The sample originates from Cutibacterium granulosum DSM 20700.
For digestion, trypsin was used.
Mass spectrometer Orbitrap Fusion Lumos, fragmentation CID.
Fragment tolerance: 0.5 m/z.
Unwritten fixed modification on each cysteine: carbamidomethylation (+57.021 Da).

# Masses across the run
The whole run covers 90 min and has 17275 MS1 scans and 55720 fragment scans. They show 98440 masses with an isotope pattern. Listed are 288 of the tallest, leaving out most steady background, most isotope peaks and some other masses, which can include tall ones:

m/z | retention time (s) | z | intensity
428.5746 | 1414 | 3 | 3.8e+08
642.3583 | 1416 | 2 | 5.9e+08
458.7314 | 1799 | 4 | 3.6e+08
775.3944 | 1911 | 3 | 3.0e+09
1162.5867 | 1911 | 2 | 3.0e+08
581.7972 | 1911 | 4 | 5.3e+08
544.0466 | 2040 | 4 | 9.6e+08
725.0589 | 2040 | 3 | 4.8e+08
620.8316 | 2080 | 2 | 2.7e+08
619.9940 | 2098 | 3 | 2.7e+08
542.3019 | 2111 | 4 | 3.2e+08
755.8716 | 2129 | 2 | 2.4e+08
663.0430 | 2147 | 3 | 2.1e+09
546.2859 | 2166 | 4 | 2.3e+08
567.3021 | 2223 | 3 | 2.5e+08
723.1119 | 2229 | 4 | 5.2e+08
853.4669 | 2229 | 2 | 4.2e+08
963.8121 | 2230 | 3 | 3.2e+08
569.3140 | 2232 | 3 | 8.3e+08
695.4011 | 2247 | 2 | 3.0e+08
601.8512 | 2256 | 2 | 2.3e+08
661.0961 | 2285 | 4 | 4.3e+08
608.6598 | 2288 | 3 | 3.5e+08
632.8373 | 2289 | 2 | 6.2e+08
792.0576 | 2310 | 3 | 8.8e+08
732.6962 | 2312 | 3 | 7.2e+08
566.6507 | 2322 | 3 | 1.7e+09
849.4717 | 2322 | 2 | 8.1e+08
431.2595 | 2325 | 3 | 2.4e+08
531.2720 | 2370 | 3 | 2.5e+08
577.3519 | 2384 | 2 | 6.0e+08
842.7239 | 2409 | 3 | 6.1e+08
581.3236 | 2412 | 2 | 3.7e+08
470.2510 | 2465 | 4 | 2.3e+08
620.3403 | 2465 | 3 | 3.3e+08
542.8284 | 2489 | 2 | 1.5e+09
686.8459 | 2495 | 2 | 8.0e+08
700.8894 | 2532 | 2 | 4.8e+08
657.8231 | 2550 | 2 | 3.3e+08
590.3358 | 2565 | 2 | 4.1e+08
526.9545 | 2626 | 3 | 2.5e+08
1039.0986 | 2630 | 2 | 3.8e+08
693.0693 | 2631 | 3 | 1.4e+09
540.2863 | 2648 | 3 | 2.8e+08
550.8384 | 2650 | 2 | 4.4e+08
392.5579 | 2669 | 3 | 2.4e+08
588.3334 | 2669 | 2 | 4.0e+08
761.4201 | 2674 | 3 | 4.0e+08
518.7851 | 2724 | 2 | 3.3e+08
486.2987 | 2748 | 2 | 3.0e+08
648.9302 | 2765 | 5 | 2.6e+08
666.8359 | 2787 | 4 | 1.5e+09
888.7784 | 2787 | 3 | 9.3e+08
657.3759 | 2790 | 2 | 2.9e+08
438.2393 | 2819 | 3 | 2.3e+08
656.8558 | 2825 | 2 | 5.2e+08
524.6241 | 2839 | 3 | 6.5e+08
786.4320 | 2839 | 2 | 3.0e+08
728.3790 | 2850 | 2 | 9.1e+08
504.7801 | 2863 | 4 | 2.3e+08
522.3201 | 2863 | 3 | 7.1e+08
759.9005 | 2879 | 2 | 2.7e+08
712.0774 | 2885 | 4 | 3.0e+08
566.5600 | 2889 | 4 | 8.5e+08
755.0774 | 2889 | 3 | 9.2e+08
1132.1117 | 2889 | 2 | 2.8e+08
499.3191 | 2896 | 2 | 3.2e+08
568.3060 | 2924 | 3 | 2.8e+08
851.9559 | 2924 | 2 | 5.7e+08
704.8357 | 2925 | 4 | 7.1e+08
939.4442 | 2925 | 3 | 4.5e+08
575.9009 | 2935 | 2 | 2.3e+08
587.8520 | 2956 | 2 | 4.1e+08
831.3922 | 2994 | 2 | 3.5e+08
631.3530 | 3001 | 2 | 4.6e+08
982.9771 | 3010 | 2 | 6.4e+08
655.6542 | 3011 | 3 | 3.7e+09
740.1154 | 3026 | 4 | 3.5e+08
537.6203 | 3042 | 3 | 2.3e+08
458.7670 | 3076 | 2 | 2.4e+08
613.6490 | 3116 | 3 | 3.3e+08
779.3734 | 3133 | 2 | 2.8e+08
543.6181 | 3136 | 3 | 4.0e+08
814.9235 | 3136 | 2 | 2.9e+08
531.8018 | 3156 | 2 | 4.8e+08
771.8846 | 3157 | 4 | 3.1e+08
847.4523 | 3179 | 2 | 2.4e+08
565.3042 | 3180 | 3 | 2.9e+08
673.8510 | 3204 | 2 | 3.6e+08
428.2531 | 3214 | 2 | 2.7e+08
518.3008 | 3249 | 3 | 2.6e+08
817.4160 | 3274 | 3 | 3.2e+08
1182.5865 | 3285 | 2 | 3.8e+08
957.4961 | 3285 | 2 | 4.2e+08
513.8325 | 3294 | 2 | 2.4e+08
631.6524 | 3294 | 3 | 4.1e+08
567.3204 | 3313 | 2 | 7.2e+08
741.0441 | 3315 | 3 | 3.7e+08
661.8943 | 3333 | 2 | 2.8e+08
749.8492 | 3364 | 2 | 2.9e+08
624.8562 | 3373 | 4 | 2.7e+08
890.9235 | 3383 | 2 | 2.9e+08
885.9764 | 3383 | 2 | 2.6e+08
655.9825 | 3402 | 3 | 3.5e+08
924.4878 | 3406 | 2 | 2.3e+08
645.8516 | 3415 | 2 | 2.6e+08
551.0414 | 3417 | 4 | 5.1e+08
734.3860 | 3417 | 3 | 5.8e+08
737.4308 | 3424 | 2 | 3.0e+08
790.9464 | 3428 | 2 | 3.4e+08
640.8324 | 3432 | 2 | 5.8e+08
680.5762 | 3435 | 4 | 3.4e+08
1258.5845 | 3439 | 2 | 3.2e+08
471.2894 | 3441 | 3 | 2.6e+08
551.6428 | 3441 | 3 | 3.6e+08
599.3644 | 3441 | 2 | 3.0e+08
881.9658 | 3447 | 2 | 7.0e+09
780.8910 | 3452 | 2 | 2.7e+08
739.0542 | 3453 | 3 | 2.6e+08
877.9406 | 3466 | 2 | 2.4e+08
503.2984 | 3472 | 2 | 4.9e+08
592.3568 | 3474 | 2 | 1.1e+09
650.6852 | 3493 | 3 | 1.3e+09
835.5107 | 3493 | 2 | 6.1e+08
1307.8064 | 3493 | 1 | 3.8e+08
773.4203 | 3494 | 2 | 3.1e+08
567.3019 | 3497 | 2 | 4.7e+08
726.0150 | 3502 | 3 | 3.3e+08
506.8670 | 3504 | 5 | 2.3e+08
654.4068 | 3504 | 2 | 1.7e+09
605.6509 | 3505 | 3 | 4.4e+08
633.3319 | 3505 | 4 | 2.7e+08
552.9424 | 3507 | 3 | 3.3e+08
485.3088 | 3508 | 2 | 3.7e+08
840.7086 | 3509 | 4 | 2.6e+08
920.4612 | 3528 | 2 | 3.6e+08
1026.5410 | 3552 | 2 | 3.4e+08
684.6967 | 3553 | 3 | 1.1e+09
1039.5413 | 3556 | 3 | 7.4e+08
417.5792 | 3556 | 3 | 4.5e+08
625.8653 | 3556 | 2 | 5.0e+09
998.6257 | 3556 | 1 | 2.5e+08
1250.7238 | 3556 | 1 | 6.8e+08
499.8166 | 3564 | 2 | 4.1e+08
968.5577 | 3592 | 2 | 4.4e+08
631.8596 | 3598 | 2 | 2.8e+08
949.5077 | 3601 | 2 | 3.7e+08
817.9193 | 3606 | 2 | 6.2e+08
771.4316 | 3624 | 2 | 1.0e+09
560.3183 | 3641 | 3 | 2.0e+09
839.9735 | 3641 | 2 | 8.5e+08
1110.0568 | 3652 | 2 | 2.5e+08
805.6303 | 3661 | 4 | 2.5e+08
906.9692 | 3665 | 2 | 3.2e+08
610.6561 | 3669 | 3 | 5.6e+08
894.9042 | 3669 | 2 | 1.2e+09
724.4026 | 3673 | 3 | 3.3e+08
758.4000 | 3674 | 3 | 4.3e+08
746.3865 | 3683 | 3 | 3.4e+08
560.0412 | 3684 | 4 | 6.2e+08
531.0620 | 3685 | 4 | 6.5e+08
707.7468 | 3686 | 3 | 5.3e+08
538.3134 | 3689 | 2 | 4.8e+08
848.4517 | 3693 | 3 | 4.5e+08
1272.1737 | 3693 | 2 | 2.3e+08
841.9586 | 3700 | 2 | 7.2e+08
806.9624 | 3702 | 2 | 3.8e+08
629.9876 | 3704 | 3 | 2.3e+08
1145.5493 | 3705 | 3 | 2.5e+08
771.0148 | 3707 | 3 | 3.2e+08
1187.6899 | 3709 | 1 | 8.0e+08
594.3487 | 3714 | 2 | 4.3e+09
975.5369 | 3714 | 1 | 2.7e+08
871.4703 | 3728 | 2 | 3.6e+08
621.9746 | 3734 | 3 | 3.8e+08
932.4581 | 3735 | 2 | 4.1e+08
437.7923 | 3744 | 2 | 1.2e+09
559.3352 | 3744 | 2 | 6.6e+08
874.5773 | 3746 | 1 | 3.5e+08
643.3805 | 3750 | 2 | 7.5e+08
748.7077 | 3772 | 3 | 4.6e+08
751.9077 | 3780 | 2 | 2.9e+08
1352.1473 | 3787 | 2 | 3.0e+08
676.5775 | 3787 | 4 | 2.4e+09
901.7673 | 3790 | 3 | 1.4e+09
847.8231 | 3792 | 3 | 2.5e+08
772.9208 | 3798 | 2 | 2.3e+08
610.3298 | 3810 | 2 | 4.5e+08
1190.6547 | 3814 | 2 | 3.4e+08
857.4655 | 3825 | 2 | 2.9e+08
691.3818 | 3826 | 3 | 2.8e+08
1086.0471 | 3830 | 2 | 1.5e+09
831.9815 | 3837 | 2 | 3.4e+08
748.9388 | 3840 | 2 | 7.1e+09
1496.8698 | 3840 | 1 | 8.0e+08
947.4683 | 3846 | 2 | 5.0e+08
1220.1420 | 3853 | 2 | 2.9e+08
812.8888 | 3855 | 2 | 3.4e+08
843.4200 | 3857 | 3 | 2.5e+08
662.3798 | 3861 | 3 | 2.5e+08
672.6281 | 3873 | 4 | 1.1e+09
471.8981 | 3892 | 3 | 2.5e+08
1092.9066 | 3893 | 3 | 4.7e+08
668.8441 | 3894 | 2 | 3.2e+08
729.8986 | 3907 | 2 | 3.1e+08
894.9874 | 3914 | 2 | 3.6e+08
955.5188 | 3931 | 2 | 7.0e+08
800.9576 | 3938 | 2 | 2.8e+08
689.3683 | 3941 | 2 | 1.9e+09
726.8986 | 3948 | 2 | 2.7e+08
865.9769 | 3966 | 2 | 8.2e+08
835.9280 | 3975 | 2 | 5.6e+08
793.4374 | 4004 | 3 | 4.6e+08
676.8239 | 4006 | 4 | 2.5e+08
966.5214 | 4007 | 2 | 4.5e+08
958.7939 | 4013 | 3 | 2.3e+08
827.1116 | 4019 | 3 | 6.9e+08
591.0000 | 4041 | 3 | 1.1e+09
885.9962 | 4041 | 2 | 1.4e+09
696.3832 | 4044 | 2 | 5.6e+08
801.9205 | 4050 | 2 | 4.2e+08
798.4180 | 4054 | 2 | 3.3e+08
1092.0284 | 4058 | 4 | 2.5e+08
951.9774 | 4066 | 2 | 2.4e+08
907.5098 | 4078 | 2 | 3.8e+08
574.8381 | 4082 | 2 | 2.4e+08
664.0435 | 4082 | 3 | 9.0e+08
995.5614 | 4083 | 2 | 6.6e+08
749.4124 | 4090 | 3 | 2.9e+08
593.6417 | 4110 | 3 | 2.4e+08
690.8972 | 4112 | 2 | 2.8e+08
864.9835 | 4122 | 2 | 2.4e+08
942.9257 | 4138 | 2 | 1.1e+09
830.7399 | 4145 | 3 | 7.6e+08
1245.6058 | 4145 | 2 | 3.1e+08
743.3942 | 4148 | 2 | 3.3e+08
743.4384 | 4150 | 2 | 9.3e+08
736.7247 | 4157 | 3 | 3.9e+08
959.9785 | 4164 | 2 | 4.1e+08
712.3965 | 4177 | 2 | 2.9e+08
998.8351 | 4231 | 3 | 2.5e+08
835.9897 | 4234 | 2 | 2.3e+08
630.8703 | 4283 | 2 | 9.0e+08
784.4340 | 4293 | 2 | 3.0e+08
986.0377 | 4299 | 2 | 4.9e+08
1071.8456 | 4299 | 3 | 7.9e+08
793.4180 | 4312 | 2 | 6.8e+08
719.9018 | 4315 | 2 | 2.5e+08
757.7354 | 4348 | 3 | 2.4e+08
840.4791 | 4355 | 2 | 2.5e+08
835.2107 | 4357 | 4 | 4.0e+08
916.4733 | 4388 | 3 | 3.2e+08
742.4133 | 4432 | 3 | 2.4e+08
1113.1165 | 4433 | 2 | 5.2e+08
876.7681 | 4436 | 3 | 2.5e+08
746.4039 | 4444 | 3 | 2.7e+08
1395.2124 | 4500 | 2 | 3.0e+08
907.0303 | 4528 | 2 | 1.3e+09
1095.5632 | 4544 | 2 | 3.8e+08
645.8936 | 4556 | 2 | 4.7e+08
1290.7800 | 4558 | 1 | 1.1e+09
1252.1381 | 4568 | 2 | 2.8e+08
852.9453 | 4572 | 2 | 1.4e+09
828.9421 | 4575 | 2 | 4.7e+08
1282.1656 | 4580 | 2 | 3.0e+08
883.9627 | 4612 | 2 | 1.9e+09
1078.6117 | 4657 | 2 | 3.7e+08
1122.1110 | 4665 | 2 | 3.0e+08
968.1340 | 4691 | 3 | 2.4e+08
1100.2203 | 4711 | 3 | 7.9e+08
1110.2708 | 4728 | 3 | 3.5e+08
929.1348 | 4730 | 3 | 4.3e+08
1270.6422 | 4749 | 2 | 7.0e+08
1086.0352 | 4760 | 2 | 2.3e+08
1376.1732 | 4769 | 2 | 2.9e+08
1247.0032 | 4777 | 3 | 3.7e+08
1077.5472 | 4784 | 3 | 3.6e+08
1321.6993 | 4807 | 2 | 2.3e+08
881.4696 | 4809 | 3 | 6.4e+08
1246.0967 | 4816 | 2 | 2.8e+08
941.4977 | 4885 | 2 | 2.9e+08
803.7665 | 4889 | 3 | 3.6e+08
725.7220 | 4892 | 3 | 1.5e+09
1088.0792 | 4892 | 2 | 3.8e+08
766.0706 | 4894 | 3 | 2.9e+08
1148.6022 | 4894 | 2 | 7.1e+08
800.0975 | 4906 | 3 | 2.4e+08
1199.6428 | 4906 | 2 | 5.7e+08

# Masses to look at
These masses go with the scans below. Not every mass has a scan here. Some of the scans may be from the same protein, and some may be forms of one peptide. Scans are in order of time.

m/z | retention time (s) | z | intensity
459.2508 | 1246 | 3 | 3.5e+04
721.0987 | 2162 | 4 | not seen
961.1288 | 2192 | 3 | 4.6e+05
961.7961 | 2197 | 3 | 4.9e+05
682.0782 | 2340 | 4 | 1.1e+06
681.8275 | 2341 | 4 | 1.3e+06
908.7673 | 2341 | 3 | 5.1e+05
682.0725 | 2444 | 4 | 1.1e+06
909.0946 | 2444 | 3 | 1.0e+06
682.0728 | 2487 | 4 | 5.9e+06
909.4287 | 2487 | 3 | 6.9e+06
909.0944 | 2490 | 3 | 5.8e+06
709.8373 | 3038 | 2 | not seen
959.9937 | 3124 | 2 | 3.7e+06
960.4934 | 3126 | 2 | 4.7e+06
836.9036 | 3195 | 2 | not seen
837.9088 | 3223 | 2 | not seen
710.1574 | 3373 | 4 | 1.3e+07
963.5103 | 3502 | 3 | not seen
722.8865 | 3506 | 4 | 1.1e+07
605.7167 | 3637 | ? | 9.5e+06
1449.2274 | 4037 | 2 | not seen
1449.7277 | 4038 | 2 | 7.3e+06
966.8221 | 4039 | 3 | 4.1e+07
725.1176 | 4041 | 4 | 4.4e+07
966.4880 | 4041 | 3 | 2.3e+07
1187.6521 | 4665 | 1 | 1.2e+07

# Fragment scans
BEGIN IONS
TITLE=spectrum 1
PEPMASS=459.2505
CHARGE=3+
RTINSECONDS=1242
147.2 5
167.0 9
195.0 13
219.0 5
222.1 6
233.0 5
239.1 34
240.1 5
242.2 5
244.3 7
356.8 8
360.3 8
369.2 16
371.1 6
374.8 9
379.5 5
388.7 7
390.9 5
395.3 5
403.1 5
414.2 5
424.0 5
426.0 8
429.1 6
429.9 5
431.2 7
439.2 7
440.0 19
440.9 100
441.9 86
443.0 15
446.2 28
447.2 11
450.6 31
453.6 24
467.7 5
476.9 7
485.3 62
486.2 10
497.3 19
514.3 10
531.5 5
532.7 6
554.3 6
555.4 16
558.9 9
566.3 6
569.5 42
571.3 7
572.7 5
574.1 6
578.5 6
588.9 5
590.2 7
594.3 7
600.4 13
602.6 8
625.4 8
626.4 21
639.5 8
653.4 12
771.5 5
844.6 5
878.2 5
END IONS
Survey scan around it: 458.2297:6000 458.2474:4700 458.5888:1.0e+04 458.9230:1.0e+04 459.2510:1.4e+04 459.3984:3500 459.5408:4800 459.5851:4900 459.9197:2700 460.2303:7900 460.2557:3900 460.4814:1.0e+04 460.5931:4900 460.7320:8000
Peak assignments:
y(1) 147.2
b(2) 239.1
y(2)-H2O 242.2
y(6)++ 369.2
b(7)++ 388.7
b(4) 439.2
b(8)++ 446.2
parent-H2O+++ 453.6
y(4) 485.3
y(4) isotope 486.2
b(10)++ 558.9
y(10)++ 569.5
y(5) 600.4
b(6) 639.5
Proposed sequence: THLSLSHDPQLK
Probability: 99%

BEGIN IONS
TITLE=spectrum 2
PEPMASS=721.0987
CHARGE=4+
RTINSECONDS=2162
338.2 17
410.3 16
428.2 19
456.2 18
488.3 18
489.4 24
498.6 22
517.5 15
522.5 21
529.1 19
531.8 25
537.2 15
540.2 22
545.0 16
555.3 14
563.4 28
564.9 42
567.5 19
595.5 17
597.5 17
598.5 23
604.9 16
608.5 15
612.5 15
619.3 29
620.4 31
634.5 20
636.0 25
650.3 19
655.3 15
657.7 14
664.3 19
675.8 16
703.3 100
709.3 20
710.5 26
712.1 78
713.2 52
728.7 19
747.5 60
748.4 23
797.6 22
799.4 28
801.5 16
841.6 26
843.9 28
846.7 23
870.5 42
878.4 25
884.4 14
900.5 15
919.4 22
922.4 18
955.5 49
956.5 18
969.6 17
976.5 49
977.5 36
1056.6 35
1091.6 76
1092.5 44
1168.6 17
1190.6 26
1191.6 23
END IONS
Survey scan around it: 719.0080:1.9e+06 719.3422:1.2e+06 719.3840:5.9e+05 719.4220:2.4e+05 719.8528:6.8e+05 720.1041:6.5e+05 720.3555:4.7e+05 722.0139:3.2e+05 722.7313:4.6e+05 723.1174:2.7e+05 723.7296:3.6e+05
Peak assignments:
b(4) 456.2
y(4) 488.3
b(10)++ 563.4
b(16)+++ 564.9
y(5) 619.3
b(12)++ 634.5
b(14)++ 728.7
y(7) 747.5
y(7) isotope 748.4
b(8) 841.6
b(16)++ 846.7
y(9) 919.4
y(10) 976.5
y(10) isotope 977.5
y(21)++ 1056.6
y(11) 1091.6
y(11) isotope 1092.5
y(12) 1190.6
y(12) isotope 1191.6
Proposed sequence: RVAEQEGAHFAASTHVVDGGN[Deamidated]GAMELAR
Probability: 90%

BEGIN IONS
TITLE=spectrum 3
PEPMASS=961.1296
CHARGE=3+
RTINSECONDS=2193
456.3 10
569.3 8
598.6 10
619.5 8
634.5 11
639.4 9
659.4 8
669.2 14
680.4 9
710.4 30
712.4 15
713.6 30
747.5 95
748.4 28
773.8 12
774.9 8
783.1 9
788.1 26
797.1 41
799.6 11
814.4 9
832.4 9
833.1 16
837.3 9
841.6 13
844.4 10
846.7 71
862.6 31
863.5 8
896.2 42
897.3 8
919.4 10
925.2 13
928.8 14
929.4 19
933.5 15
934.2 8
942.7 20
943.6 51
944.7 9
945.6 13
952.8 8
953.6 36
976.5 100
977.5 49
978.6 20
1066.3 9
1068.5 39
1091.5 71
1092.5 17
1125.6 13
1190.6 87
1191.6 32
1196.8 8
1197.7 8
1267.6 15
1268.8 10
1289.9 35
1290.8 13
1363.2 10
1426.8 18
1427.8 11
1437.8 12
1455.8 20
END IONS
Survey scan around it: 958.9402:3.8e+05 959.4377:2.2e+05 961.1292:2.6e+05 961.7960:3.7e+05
The same neutral mass as scan 2, at another charge. Shared peaks include that scan's b(12)++, b(16)++, y(5), y(7), y(9), y(10), y(11) and y(12).
Peak assignments:
b(4) 456.3
y(5) 619.5
b(12)++ 634.5
b(6) or y(14)++ 713.6
y(7) 747.5
y(7) isotope 748.4
b(15)-H2O++ 788.1
b(15)++ 797.1
b(8) 841.6
b(16)++ 846.7
y(8) 862.6
y(8) isotope 863.5
b(17)++ 896.2
y(9) 919.4
y(19)-H2O++ 943.6
y(19)++ 952.8
b(18)++ 953.6
y(10) 976.5
y(10) isotope 977.5
b(21)++ 1068.5
y(11) 1091.5
y(11) isotope 1092.5
b(10) 1125.6
y(12) 1190.6
y(12) isotope 1191.6
b(11) 1196.8
b(24)++ 1197.7
b(12) 1267.6
y(13) 1289.9
y(13) isotope 1290.8
y(27)++ 1363.2
y(14) 1426.8
y(14) isotope 1427.8
b(14)-H2O 1437.8
b(14) 1455.8
Proposed sequence: RVAEQEGAHFAASTHVVDGGN[Deamidated]GAMELAR
Probability: 98%

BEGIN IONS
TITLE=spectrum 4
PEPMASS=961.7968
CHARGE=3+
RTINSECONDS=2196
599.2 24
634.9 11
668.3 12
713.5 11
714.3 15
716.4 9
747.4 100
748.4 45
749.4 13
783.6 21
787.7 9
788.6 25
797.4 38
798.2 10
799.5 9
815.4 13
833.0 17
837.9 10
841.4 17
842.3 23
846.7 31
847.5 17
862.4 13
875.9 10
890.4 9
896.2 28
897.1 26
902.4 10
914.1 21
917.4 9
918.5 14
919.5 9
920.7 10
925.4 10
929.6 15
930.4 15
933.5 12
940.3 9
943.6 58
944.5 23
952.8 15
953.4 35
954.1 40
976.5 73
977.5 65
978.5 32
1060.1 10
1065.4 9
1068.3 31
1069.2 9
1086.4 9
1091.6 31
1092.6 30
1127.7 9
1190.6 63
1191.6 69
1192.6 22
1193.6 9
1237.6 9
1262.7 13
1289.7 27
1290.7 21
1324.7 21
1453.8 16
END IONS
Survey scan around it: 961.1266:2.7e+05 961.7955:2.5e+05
Peak assignments:
b(6) 713.5
y(7) 747.4
y(7) isotope 748.4
b(15)++ 797.4
b(8) 841.4
b(16)++ 846.7
y(8) 862.4
b(17)++ 896.2
y(9)-NH3 902.4
y(9) 919.5
b(18)++ 953.4
y(10) 976.5
b(21)++ 1068.3
y(11) 1091.6
y(12) 1190.6
y(13) 1289.7
y(13) isotope 1290.7
Proposed sequence: RVAEQEGAHFAASTHVVDGGN[Deamidated]GAMELAR with an M+2 precursor
Probability: 50%

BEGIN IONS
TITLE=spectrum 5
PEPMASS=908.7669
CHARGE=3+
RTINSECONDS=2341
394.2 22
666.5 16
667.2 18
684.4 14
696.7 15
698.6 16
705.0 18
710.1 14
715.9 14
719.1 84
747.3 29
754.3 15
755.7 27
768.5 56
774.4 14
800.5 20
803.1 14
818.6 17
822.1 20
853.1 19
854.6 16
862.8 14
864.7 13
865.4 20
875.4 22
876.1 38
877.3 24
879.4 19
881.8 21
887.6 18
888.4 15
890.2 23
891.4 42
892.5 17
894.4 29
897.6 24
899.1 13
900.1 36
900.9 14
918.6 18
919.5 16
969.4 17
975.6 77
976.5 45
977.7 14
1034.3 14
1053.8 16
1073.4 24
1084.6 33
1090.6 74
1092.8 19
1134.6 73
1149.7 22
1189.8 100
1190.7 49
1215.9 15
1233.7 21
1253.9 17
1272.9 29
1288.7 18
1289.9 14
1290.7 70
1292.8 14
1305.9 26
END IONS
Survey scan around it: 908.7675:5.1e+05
Compared with scan 3, the neutral mass is about 157.09 Da lighter. The peaks in common include scan 3's y(7). Shifted by that mass, divided by the ion's charge: scan 3's b(16)++ to 768.5 (b(15)++ here), b(18)++ to 875.4 (b(17)++ here).
Peak assignments:
b(14)-H2O++ 710.1
b(14)++ 719.1
y(7) 747.3
b(15)++ 768.5
b(17)++ 875.4
y(9) 918.6
b(9) 969.4
y(10) 975.6
y(10) isotope 976.5
b(22)++ 1053.8
y(22)++ 1084.6
y(11) 1090.6
y(12) 1189.8
y(12) isotope 1190.7
y(13) 1288.7
Proposed sequence: VAEQEGAHFAASTHVVDGGNGAMELAR
Probability: 90%

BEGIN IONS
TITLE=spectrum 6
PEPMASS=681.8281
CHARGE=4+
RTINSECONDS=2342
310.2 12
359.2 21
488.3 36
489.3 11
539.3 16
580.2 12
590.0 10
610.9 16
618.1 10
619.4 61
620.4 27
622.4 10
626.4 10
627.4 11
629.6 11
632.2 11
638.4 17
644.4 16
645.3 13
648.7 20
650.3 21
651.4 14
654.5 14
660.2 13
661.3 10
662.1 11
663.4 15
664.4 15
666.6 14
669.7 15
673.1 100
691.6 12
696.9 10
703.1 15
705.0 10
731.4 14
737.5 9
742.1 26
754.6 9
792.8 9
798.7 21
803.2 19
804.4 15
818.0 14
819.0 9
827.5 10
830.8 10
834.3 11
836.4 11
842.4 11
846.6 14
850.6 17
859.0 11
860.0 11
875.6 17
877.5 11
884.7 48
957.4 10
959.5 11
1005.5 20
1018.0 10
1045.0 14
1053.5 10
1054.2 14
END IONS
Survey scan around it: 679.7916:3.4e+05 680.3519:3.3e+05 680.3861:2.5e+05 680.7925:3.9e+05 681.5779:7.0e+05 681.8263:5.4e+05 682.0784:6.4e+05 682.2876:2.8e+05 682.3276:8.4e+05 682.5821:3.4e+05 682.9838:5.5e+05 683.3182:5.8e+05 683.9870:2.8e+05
Compared with scan 2, the neutral mass is about 157.08 Da lighter. Shared peaks include that scan's y(4) and y(5). Shifted by that mass, divided by the ion's charge: that scan's b(14)++ to 650.3 (b(13)++ here).
Peak assignments:
y(3) 359.2
y(4) 488.3
y(4) isotope 489.3
y(5) 619.4
y(5) isotope 620.4
b(13)++ 650.3
b(16)++ 818.0
b(17)++ 875.6
b(21)++ 1018.0
b(22)++ 1053.5
Proposed sequence: VAEQEGAHFAASTHVVDGGNGAMELAR
Probability: 99%

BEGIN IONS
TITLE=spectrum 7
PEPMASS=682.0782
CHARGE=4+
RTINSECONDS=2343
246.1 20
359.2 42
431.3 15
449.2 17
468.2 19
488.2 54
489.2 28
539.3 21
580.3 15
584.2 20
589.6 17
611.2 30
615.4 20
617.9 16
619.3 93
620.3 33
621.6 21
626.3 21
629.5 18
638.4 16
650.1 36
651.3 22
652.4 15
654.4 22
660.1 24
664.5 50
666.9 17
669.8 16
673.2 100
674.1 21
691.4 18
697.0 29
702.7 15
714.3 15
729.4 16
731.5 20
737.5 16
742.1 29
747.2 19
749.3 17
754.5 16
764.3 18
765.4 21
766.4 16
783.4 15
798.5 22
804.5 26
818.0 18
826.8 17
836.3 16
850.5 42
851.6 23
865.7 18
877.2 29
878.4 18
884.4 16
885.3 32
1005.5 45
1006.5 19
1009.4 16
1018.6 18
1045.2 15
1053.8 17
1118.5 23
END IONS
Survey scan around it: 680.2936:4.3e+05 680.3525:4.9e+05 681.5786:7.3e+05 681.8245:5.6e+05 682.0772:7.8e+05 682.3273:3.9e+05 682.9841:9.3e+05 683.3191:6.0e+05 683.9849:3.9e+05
Peak assignments:
y(2) 246.1
y(3) 359.2
y(8)++ 431.3
y(4) 488.2
y(5) 619.3
y(5) isotope 620.3
b(13)++ 650.1
y(7)-H2O 729.4
y(7) 747.2
y(15)++ 764.3
b(16)++ 818.0
b(22)++ 1053.8
Proposed sequence: VAEQEGAHFAASTHVVDGGNGAMELAR with an M+1 precursor
Probability: 90%
Competing matches: VAEQEGAHFAASTHVVDGGN[Deamidated]GAMELAR (10%)

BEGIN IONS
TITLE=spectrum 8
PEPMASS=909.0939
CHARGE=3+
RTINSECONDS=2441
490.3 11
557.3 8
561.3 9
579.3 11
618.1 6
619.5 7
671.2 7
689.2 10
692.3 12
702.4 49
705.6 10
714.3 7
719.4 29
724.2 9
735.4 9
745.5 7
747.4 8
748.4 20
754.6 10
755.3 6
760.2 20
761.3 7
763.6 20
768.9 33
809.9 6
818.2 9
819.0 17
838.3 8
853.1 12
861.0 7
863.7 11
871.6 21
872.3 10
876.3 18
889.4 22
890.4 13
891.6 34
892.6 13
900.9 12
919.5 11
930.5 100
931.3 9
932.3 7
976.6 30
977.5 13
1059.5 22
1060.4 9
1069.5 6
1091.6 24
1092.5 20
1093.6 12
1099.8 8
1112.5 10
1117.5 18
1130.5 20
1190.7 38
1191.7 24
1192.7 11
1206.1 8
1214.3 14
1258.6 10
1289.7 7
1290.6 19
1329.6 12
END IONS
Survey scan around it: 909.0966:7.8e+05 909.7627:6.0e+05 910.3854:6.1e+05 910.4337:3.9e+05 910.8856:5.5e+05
Peak assignments:
b(5) 557.3
y(5) 619.5
y(14)++ 714.3
y(7) 747.4
b(16)++ 818.2
y(26)+++ 876.3
y(9) 919.5
y(10) 976.6
y(10) isotope 977.5
y(11) 1091.6
y(11) isotope 1092.5
y(12) 1190.7
y(12) isotope 1191.7
y(13) 1289.7
Proposed sequence: VAEQEGAHFAASTHVVDGGN[Deamidated]GAMELAR
Probability: 40%

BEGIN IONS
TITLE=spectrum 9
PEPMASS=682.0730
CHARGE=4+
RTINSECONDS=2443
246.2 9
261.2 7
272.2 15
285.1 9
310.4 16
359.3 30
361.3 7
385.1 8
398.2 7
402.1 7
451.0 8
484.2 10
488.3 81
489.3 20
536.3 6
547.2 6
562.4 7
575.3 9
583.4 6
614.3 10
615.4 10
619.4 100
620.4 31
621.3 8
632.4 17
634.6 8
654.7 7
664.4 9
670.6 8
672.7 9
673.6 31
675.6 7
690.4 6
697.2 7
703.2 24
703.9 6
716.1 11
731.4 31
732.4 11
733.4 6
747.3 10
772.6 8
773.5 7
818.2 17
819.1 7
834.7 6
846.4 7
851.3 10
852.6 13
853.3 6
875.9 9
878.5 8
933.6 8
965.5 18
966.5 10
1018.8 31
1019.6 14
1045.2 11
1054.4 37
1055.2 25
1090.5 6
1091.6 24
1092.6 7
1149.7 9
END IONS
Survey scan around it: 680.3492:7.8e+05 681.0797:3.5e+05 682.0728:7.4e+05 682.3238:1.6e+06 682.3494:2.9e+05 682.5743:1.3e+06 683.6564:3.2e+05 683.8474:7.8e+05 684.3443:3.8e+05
Peak assignments:
y(2) 246.2
a(3) 272.2
y(5)++ 310.4
y(3) 359.3
y(4) 488.3
y(4) isotope 489.3
b(6) 614.3
y(5) 619.4
y(5) isotope 620.4
y(6) 690.4
b(22)+++ 703.2
y(7) 747.3
b(16)++ 818.2
b(26)+++ 851.3
y(25)+++ 852.6
b(21)++ 1018.8
b(22)-H2O++ 1045.2
b(22)++ 1054.4
y(11) 1091.6
y(11) isotope 1092.6
y(23)++ 1149.7
Proposed sequence: VAEQEGAHFAASTHVVDGGN[Deamidated]GAMELAR
Probability: 25%
Competing matches: VAEQ[Deamidated]EGAHFAASTHVVDGGNGAMELAR (15%)

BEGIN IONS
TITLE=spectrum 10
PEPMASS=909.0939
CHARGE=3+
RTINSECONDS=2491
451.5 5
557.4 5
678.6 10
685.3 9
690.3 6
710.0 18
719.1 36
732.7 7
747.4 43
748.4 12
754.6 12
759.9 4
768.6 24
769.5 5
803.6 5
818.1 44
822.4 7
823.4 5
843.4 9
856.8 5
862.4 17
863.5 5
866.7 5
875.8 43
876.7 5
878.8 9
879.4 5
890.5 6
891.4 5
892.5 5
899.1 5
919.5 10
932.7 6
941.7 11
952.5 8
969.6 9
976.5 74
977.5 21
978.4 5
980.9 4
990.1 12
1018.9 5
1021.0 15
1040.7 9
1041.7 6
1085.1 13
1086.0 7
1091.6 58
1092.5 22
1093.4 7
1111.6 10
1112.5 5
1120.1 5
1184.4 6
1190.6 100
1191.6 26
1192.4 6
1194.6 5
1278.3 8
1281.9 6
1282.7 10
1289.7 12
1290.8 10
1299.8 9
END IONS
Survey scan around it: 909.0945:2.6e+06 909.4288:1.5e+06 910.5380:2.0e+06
Relative to scan 5, the neutral mass is about 0.98 Da heavier. The peaks in common include that scan's b(9), b(14)++, b(15)++, b(17)++ and y(7).
Peak assignments:
b(5) 557.4
b(7) 685.3
y(6) 690.3
b(14)-H2O++ 710.0
b(14)++ 719.1
y(7) 747.4
y(7) isotope 748.4
b(15)++ 768.6
b(16)++ 818.1
b(8) 822.4
y(17)++ 843.4
y(8) 862.4
y(8) isotope 863.5
b(17)++ 875.8
y(9) 919.5
b(19)++ 932.7
b(9) 969.6
y(10) 976.5
y(10) isotope 977.5
b(20)++ 990.1
y(20)++ 1021.0
b(10) 1040.7
b(10) isotope 1041.7
y(22)++ 1085.1
y(11) 1091.6
y(11) isotope 1092.5
b(11) 1111.6
b(11) isotope 1112.5
y(12) 1190.6
y(12) isotope 1191.6
y(25)++ 1278.3
y(13) 1289.7
y(13) isotope 1290.8
b(13) 1299.8
Proposed sequence: VAEQEGAHFAASTHVVDGGN[Deamidated]GAMELAR
Probability: 98%

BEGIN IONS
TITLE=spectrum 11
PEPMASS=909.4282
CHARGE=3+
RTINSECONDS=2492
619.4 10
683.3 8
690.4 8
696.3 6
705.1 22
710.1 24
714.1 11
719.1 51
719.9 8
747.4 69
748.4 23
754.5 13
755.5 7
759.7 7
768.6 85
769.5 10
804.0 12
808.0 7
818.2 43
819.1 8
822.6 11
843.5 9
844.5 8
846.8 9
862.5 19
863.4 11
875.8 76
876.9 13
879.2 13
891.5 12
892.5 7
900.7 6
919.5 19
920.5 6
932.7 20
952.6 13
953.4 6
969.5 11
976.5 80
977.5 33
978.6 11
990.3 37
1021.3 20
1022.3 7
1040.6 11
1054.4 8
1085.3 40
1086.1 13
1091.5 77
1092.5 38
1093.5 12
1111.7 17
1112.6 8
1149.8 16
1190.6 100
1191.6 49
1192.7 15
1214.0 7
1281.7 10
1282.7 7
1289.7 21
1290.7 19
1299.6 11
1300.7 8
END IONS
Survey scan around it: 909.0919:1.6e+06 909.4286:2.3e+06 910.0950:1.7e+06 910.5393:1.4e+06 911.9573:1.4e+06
Peak assignments:
y(5) 619.4
y(6) 690.4
y(14)-H2O++ or y(21)+++ 705.1
b(14)-H2O++ 710.1
y(14)++ 714.1
b(14)++ 719.1
y(7) 747.4
y(7) isotope 748.4
b(15)++ 768.6
y(16)++ 808.0
b(16)++ 818.2
b(8) 822.6
y(17)++ 843.5
y(8) 862.5
y(8) isotope 863.4
b(17)++ 875.8
y(18)++ 879.2
y(9) 919.5
y(9) isotope 920.5
b(19)++ 932.7
y(19)++ 952.6
b(9) 969.5
y(10) 976.5
y(10) isotope 977.5
b(20)++ 990.3
y(20)++ 1021.3
b(10) 1040.6
b(22)++ 1054.4
y(22)++ 1085.3
y(11) 1091.5
y(11) isotope 1092.5
b(11) 1111.7
b(11) isotope 1112.6
y(23)++ 1149.8
y(12) 1190.6
y(12) isotope 1191.6
b(13)-H2O 1281.7
b(13)-H2O isotope 1282.7
y(13) 1289.7
y(13) isotope 1290.7
b(13) 1299.6
b(13) isotope 1300.7
Proposed sequence: VAEQEGAHFAASTHVVDGGN[Deamidated]GAMELAR with an M+1 precursor
Probability: 85%

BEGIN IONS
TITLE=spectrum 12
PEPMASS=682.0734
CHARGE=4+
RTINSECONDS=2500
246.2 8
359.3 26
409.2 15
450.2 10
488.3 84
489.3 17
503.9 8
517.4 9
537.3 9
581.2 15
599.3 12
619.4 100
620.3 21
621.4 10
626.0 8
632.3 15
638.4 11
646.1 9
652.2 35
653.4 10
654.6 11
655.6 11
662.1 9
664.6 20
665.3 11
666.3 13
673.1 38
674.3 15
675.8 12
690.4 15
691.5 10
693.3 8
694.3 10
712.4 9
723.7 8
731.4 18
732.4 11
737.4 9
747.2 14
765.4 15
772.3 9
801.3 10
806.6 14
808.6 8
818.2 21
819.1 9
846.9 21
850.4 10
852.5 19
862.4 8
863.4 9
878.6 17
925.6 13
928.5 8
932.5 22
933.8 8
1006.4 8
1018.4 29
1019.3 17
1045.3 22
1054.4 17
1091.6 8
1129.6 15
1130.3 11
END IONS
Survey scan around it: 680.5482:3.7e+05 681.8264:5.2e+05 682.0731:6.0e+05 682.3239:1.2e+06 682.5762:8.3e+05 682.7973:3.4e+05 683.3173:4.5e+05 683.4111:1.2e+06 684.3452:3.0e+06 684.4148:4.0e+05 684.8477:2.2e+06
The same neutral mass as scan 10, in a different charge state and at about the same time. Recurring here: scan 10's b(16)++, b(19)++, y(6), y(8) and y(11).
Peak assignments:
y(2) 246.2
y(3) 359.3
y(4) 488.3
y(4) isotope 489.3
y(5) 619.4
y(5) isotope 620.3
y(6) 690.4
b(16)++ 818.2
y(8) 862.4
b(19)++ 932.5
b(21)++ 1018.4
b(22)++ 1054.4
y(11) 1091.6
Proposed sequence: VAEQEGAHFAASTHVVDGGN[Deamidated]GAMELAR
Probability: 80%

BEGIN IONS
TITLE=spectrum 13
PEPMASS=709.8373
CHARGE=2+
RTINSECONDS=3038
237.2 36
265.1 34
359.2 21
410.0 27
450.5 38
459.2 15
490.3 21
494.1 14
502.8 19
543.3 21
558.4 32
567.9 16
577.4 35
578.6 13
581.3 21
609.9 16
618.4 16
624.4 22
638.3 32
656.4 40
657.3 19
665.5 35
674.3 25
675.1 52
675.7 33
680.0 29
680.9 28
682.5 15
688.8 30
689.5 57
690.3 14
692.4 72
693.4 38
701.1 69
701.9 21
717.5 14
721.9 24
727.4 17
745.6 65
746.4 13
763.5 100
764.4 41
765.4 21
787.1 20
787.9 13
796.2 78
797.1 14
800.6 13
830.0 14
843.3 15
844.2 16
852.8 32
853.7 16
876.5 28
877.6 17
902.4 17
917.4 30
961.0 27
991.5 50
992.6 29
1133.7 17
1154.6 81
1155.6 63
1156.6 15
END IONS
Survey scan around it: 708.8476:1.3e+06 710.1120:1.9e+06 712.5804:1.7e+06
Peak assignments:
a(2) 237.2
b(2) 265.1
y(3)-H2O 359.2
y(4) 490.3
b(4) 543.3
y(5) 577.4
b(5)-H2O 638.3
b(5) 656.4
b(5) isotope 657.3
y(6)-H2O 674.3
y(6) 692.4
y(6) isotope 693.4
parent-H2O++ 701.1
b(6) 727.4
y(7) 763.5
y(7) isotope 764.4
y(8) 876.5
y(8) isotope 877.6
y(9) 991.5
y(9) isotope 992.6
y(10) 1154.6
y(10) isotope 1155.6
Proposed sequence: YTYDLADSLETK
Probability: 99%

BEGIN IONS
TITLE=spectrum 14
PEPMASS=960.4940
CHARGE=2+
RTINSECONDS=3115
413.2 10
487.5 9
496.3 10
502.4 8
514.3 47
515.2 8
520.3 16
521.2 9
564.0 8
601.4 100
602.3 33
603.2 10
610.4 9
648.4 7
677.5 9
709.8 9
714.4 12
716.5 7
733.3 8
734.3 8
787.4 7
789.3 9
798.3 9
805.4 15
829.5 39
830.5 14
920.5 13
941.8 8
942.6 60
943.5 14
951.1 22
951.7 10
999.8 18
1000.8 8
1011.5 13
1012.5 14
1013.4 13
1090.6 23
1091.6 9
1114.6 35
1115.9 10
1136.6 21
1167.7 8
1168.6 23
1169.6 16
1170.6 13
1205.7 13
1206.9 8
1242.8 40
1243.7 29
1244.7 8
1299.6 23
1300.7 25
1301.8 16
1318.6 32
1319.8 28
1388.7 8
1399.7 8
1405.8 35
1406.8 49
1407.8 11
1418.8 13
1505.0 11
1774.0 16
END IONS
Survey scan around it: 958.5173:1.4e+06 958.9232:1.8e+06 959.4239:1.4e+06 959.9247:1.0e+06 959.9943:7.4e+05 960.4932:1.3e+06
Peak assignments:
b(5)-H2O or y(5)-H2O 496.3
y(5) or b(5) 514.3
y(6) 601.4
y(6) isotope 602.3
b(6) 677.5
y(7) 714.4
b(7)-H2O 716.5
b(8)-H2O 787.4
b(8) 805.4
y(8) 829.5
y(8) isotope 830.5
b(9) 920.5
y(9) 942.6
y(9) isotope 943.5
parent-H2O++ 951.1
b(11) 1090.6
b(11) isotope 1091.6
y(11) 1114.6
y(12)-H2O 1167.7
y(12)-NH3 1168.6
y(12)-NH3 isotope 1169.6
b(12) 1205.7
y(13) 1242.8
y(13) isotope 1243.7
b(13)-H2O 1300.7
b(13)-H2O isotope 1301.8
b(13) 1318.6
b(13) isotope 1319.8
y(14) 1405.8
y(15) 1505.0
Proposed sequence: IATEVYGADGIDISPQAAK with an M+1 precursor
Probability: 99%

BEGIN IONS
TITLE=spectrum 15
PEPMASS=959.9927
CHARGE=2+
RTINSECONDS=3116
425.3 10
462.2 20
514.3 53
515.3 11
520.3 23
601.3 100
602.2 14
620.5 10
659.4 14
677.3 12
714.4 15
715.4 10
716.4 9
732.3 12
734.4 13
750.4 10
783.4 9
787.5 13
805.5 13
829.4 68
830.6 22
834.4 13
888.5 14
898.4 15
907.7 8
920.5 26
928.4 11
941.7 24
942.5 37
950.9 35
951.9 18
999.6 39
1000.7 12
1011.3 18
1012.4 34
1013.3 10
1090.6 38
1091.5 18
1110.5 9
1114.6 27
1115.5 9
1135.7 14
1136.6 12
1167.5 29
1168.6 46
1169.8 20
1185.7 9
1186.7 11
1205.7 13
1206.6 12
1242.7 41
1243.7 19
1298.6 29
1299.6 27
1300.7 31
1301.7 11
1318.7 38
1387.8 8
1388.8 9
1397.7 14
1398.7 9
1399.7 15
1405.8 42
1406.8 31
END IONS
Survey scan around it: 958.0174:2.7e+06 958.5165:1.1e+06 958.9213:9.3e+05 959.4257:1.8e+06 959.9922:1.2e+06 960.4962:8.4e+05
Peak assignments:
y(5) or b(5) 514.3
y(6) 601.3
y(6) isotope 602.2
b(6)-H2O 659.4
b(6) 677.3
y(7) 714.4
b(7) 734.4
b(8)-H2O 787.5
b(8) 805.5
y(8) 829.4
y(8) isotope 830.6
b(9) 920.5
y(9) 942.5
parent-H2O++ 950.9
y(10) 999.6
y(10) isotope 1000.7
b(11) 1090.6
b(11) isotope 1091.5
y(11) 1114.6
y(11) isotope 1115.5
y(12)-NH3 1168.6
y(12)-NH3 isotope 1169.8
y(12) 1185.7
b(12) 1205.7
b(12) isotope 1206.6
y(13) 1242.7
y(13) isotope 1243.7
b(13)-H2O 1300.7
b(13)-H2O isotope 1301.7
b(13) 1318.7
b(14)-H2O or y(14)-H2O 1387.8
y(14) 1405.8
y(14) isotope 1406.8
Proposed sequence: IATEVYGADGIDISPQAAK
Probability: 99%

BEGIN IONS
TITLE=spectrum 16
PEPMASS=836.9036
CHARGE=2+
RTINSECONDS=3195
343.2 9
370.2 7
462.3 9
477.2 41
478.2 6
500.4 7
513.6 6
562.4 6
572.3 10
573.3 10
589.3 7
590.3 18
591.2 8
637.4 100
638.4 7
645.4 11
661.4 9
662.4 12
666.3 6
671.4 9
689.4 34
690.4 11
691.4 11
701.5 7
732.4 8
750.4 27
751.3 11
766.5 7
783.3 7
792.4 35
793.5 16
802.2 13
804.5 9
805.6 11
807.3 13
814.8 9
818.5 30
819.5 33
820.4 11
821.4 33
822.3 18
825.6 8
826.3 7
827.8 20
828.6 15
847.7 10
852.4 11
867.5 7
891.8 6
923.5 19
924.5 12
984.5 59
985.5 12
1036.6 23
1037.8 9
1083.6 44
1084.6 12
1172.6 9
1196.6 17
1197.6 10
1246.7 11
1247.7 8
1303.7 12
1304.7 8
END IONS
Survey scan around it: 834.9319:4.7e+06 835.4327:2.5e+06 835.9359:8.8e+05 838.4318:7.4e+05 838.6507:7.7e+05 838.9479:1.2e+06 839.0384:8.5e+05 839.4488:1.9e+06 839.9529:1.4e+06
Peak assignments:
b(5) 370.2
y(4) 477.2
y(4) isotope 478.2
a(7) 562.4
b(7)-H2O 572.3
b(7) 590.3
b(7) isotope 591.2
y(5) 637.4
y(5) isotope 638.4
a(8) 661.4
b(8)-H2O 671.4
b(8) 689.4
b(8) isotope 690.4
y(6)-H2O 732.4
y(6) 750.4
y(6) isotope 751.3
y(7) 821.4
y(7) isotope 822.3
b(9) 852.4
b(10) 923.5
b(10) isotope 924.5
y(8) 984.5
y(8) isotope 985.5
b(11) 1036.6
b(11) isotope 1037.8
y(9) 1083.6
y(9) isotope 1084.6
b(12) 1196.6
b(12) isotope 1197.6
y(10) 1246.7
y(10) isotope 1247.7
y(11) 1303.7
y(11) isotope 1304.7
Proposed sequence: AAVGAGYVYAICGNMR
Probability: 99%

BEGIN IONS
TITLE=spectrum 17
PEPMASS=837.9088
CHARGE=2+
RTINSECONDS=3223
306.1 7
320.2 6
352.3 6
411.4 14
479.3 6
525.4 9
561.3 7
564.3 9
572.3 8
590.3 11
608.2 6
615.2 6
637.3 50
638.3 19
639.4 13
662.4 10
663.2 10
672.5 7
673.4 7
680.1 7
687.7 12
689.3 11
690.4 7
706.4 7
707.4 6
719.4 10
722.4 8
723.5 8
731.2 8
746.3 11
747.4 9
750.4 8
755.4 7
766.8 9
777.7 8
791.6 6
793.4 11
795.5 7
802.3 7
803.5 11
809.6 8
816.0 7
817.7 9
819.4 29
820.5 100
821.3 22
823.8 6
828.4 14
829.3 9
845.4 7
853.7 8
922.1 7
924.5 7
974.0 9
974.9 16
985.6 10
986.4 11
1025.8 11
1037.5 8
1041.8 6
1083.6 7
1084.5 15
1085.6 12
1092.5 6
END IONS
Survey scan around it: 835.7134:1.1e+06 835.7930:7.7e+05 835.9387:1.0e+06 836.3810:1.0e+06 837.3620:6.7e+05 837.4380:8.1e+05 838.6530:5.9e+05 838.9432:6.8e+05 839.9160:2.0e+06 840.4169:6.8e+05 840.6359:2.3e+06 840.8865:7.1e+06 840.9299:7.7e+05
Peak assignments:
y(2) 306.1
b(5)-H2O 352.3
b(7)-H2O 572.3
b(7) 590.3
y(5) 637.3
y(5) isotope 638.3
b(8) 689.3
b(8) isotope 690.4
y(6) 750.4
y(9) 1083.6
Proposed sequence: AAVGAGYVYAICGNMR with an M+2 precursor
Probability: 85%

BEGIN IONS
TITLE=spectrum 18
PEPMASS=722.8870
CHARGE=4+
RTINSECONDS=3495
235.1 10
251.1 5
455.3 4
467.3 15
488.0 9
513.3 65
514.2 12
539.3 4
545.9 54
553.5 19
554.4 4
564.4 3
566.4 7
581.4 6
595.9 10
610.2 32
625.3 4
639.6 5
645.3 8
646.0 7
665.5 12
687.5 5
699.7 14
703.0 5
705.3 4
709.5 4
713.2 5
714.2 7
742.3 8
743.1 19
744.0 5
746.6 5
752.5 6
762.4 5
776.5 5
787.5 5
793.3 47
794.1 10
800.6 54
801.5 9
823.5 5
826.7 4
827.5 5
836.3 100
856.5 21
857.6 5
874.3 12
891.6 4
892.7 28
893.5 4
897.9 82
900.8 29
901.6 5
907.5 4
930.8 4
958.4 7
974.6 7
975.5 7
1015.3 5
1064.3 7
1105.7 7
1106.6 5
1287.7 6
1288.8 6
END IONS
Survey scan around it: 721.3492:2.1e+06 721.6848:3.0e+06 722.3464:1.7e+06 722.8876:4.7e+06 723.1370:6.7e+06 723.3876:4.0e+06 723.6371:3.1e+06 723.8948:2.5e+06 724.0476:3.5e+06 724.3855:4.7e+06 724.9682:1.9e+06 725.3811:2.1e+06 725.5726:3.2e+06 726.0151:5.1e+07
Peak assignments:
b(5) 455.3
b(10)++ 488.0
y(4)-NH3 513.3
y(4)-NH3 isotope 514.2
b(11)++ 553.5
b(12)++ 610.2
b(7) 665.5
y(13)++ 699.7
b(14)++ 703.0
y(14)++ 743.1
b(15)++ 746.6
b(8) 762.4
y(15)++ 800.6
y(16)++ 836.3
y(25)+++ 874.3
y(17)++ 892.7
y(26)+++ 897.9
b(10) 974.6
y(20)++ 1064.3
b(11) 1105.7
b(11) isotope 1106.6
Proposed sequence: VVAGKPLPPDMLADSPEDVLAGADNLRK
Probability: 99%

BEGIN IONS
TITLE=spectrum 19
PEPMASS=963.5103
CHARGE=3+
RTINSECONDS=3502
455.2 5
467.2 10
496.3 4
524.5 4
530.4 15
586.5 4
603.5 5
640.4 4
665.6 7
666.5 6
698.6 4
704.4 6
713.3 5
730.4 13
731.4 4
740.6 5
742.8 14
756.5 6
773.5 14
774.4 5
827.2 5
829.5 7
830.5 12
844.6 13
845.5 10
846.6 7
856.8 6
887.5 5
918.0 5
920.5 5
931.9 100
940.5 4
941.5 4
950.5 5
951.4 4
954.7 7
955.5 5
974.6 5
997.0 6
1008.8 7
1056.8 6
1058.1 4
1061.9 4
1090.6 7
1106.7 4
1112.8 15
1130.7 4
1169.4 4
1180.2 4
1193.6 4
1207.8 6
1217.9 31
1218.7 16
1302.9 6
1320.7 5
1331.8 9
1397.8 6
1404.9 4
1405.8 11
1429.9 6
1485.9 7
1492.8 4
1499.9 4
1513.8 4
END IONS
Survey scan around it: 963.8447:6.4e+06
Peak assignments:
a(6) 524.5
y(4) 530.4
y(11)++ 586.5
b(7) 665.6
y(7)-NH3 756.5
y(7) 773.5
y(7) isotope 774.4
y(8) 844.6
b(10) 974.6
y(10) 1056.8
y(21)++ 1112.8
b(24)++ 1180.2
y(23)++ 1217.9
y(13) 1397.8
b(14) 1404.9
Proposed sequence: VVAGKPLPPDMLADSPEDVLAGADNLRK
Probability: 90%

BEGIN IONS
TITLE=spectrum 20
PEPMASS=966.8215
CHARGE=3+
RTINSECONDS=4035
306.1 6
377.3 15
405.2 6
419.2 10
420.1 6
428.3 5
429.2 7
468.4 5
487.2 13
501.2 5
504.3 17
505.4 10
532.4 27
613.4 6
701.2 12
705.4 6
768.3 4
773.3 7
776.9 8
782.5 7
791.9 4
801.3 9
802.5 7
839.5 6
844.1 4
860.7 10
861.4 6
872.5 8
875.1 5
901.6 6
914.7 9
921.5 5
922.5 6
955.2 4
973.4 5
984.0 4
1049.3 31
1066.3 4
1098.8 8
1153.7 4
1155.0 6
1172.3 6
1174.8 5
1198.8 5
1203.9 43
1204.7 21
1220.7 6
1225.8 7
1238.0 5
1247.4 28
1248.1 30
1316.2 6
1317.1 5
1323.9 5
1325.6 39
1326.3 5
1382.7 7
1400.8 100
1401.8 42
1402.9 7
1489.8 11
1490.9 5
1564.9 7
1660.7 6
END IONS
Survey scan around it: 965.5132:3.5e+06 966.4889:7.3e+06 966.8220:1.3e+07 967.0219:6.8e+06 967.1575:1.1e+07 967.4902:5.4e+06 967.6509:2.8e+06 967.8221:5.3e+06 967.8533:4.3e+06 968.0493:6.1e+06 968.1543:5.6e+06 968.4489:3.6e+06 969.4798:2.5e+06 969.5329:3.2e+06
Peak assignments:
b(3) 306.1
a(4) 377.3
b(4) 405.2
y(8)++ 487.2
y(4) 501.2
y(10)++ 613.4
y(13)++ 776.9
b(8) 801.3
b(9) 872.5
y(8) 973.4
y(18)++ 1049.3
y(19)++ 1098.8
y(20)++ 1155.0
b(12) 1198.8
y(21)++ 1203.9
y(22)++ 1247.4
y(24)-H2O++ 1316.2
y(24)++ 1325.6
Proposed sequence: TFGVSPIVALNVFPDDHDDEIDAVRR with an M+1 precursor
Probability: 98%

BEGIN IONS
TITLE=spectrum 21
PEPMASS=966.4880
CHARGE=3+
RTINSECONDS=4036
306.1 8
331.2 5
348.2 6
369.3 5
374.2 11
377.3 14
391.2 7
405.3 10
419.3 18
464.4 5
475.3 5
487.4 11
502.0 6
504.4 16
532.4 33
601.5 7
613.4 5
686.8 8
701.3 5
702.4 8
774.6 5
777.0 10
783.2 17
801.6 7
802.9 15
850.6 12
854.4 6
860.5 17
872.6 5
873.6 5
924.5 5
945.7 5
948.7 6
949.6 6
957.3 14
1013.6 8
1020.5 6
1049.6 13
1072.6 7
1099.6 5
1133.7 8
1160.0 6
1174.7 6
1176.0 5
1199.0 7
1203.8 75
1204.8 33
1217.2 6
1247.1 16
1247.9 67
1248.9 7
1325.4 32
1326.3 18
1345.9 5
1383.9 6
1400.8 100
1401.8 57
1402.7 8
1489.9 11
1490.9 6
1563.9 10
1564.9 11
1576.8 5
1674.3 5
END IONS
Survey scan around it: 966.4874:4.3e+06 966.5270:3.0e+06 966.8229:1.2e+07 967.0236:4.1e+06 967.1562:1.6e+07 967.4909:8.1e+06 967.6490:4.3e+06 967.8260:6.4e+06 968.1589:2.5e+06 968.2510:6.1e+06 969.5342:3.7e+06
Peak assignments:
b(3) 306.1
y(2) 331.2
a(4) 377.3
b(4) 405.3
y(8)++ 487.4
y(10)++ 613.4
b(7) 702.4
y(13)++ 777.0
b(8) 801.6
y(21)+++ 802.9
y(14)++ 850.6
b(9)-H2O 854.4
b(9) 872.6
y(16)++ 957.3
y(17)++ 1013.6
b(19)++ 1020.5
b(11) 1099.6
b(22)++ 1199.0
y(21)++ 1203.8
y(22)++ 1247.1
y(24)++ 1325.4
b(13) 1345.9
Proposed sequence: TFGVSPIVALNVFPDDHDDEIDAVRR
Probability: 99%

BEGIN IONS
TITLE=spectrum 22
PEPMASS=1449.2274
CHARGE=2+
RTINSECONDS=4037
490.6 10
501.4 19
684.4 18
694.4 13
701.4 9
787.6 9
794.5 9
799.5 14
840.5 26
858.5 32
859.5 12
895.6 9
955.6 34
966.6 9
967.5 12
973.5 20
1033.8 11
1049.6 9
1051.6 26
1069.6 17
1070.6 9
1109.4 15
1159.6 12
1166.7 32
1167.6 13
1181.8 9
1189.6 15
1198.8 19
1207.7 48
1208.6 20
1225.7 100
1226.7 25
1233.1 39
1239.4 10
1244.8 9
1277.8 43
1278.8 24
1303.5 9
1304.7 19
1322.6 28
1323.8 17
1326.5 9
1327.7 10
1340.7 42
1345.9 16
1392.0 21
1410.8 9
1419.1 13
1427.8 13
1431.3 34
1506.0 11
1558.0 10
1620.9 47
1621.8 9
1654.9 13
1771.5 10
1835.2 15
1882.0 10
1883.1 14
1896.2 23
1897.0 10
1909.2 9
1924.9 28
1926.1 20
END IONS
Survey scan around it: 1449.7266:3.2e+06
Peak assignments:
y(4) 501.4
b(7)-H2O 684.4
y(7)-H2O 840.5
y(7) 858.5
y(7) isotope 859.5
y(8)-H2O 955.6
b(10)-H2O 967.5
y(8) 973.5
b(12)-NH3 1181.8
b(12) 1198.8
y(10) 1225.7
y(10) isotope 1226.7
y(11)-H2O 1322.6
y(11)-H2O isotope 1323.8
b(13)-H2O 1327.7
y(11) 1340.7
b(13) 1345.9
b(15) 1558.0
b(16)-H2O 1654.9
b(18) 1924.9
b(18) isotope 1926.1
Proposed sequence: TFGVSPIVALNVFPDDHDDEIDAVRR
Probability: 90%

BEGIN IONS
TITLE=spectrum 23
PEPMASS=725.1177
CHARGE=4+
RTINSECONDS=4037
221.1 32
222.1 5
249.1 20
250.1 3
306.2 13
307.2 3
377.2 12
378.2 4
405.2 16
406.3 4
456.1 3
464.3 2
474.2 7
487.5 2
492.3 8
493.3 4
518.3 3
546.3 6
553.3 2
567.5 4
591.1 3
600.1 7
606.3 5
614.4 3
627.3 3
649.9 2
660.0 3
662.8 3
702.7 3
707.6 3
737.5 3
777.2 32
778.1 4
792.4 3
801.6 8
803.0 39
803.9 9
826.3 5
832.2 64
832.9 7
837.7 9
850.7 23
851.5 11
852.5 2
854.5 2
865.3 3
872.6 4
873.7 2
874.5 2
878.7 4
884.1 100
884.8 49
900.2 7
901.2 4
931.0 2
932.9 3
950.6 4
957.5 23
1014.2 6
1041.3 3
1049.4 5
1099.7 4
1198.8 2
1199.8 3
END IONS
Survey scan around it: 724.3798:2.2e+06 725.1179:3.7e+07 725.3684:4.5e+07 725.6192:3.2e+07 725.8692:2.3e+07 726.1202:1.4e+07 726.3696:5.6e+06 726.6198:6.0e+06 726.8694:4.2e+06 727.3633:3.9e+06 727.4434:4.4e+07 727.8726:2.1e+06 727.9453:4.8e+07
Same neutral mass as scan 21, in a different charge state and at about the same time. Recurring here: scan 21's b(3), b(4), b(9), b(11), y(13)++, y(14)++ and y(21)+++.
Peak assignments:
a(2) 221.1
b(2) 249.1
b(3) 306.2
a(4) 377.2
b(4) 405.2
b(4) isotope 406.3
a(5) 464.3
b(5)-H2O 474.2
b(5) 492.3
b(5) isotope 493.3
y(13)++ 777.2
y(21)+++ 803.0
y(22)+++ 832.2
y(14)++ 850.7
b(9)-H2O 854.5
b(9) 872.6
b(9) isotope 873.7
y(24)+++ 884.1
y(15)++ 900.2
b(11) 1099.7
b(12) 1198.8
Proposed sequence: TFGVSPIVALNVFPDDHDDEIDAVRR
Probability: 90%

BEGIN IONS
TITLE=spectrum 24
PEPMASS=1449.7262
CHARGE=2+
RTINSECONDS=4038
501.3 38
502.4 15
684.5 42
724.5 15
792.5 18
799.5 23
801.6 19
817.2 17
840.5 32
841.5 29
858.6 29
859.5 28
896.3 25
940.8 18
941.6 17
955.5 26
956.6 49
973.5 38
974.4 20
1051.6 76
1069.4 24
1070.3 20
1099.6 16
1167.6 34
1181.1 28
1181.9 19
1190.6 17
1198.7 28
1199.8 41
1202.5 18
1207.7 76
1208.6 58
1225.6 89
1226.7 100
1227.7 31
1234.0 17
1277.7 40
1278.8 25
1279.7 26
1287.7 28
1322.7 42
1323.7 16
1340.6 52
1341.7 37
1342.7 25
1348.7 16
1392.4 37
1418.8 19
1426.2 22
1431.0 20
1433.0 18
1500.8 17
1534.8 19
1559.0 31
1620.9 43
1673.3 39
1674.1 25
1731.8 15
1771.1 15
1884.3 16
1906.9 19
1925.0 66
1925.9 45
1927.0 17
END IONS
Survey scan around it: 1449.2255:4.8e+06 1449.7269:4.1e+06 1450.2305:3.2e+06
Peak assignments:
y(4) 501.3
y(4) isotope 502.4
b(7)-H2O 684.5
b(8) 801.6
y(7)-H2O 840.5
y(7) 858.6
y(8)-H2O 955.5
y(8) 973.5
y(8) isotope 974.4
b(11) 1099.6
b(12) 1198.7
y(10) 1225.6
y(23)-H2O++ 1287.7
y(11)-H2O 1322.7
y(11)-H2O isotope 1323.7
y(11) 1340.6
y(11) isotope 1341.7
y(13)-H2O 1534.8
b(18)-H2O 1906.9
b(18) 1925.0
b(18) isotope 1925.9
Proposed sequence: TFGVSPIVALNVFPDDHDDEIDAVRR with an M+1 precursor
Probability: 85%
Competing matches: TFGVSPIVALN[Deamidated]VFPDDHDDEIDAVRR (5%)

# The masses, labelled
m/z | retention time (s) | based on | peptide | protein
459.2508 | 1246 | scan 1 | THLSLSHDPQLK | fhs
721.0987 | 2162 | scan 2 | RVAEQEGAHFAASTHVVDGGN[Deamidated]GAMELAR | fhs
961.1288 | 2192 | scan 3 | RVAEQEGAHFAASTHVVDGGN[Deamidated]GAMELAR | fhs
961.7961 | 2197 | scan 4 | RVAEQEGAHFAASTHVVDGGN[Deamidated]GAMELAR with an M+2 precursor (uncertain) | fhs, if the peptide is right
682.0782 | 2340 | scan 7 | VAEQEGAHFAASTHVVDGGNGAMELAR with an M+1 precursor | fhs
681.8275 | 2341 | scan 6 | VAEQEGAHFAASTHVVDGGNGAMELAR | fhs
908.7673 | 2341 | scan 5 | VAEQEGAHFAASTHVVDGGNGAMELAR | fhs
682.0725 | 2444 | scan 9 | VAEQEGAHFAASTHVVDGGN[Deamidated]GAMELAR (only a guess) | fhs, if the peptide is right
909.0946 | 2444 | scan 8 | VAEQEGAHFAASTHVVDGGN[Deamidated]GAMELAR (only a guess) | fhs, if the peptide is right
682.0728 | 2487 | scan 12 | VAEQEGAHFAASTHVVDGGN[Deamidated]GAMELAR (uncertain) | fhs, if the peptide is right
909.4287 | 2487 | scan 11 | VAEQEGAHFAASTHVVDGGN[Deamidated]GAMELAR with an M+1 precursor | fhs
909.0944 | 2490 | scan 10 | VAEQEGAHFAASTHVVDGGN[Deamidated]GAMELAR | fhs
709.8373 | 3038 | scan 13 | YTYDLADSLETK | fhs
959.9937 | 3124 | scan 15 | IATEVYGADGIDISPQAAK | fhs
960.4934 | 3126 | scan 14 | IATEVYGADGIDISPQAAK with an M+1 precursor | fhs
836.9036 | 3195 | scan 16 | AAVGAGYVYAICGNMR | fhs
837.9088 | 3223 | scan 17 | AAVGAGYVYAICGNMR with an M+2 precursor | fhs
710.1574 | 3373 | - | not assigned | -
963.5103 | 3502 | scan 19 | VVAGKPLPPDMLADSPEDVLAGADNLRK | fhs
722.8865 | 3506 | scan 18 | VVAGKPLPPDMLADSPEDVLAGADNLRK | fhs
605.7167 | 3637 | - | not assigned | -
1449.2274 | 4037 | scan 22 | TFGVSPIVALNVFPDDHDDEIDAVRR | fhs
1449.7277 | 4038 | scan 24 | TFGVSPIVALNVFPDDHDDEIDAVRR with an M+1 precursor | fhs
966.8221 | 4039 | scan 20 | TFGVSPIVALNVFPDDHDDEIDAVRR with an M+1 precursor | fhs
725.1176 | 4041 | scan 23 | TFGVSPIVALNVFPDDHDDEIDAVRR | fhs
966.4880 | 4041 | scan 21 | TFGVSPIVALNVFPDDHDDEIDAVRR | fhs
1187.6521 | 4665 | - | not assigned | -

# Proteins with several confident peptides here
- Scans 1, 2, 3, 5, 6, 7, 10, 11, 13, 14, 15, 16, 17, 18, 19, 20, 21, 22, 23 and 24: 8 peptides of Formate--tetrahydrofolate ligase (fhs, A0A9X5LTF9). These scans cover residues 345-372, 379-431, 445-456, 460-478, 498-509 and 524-539 of its 565 residues. Scans 4, 8, 9 and 12 may belong here too.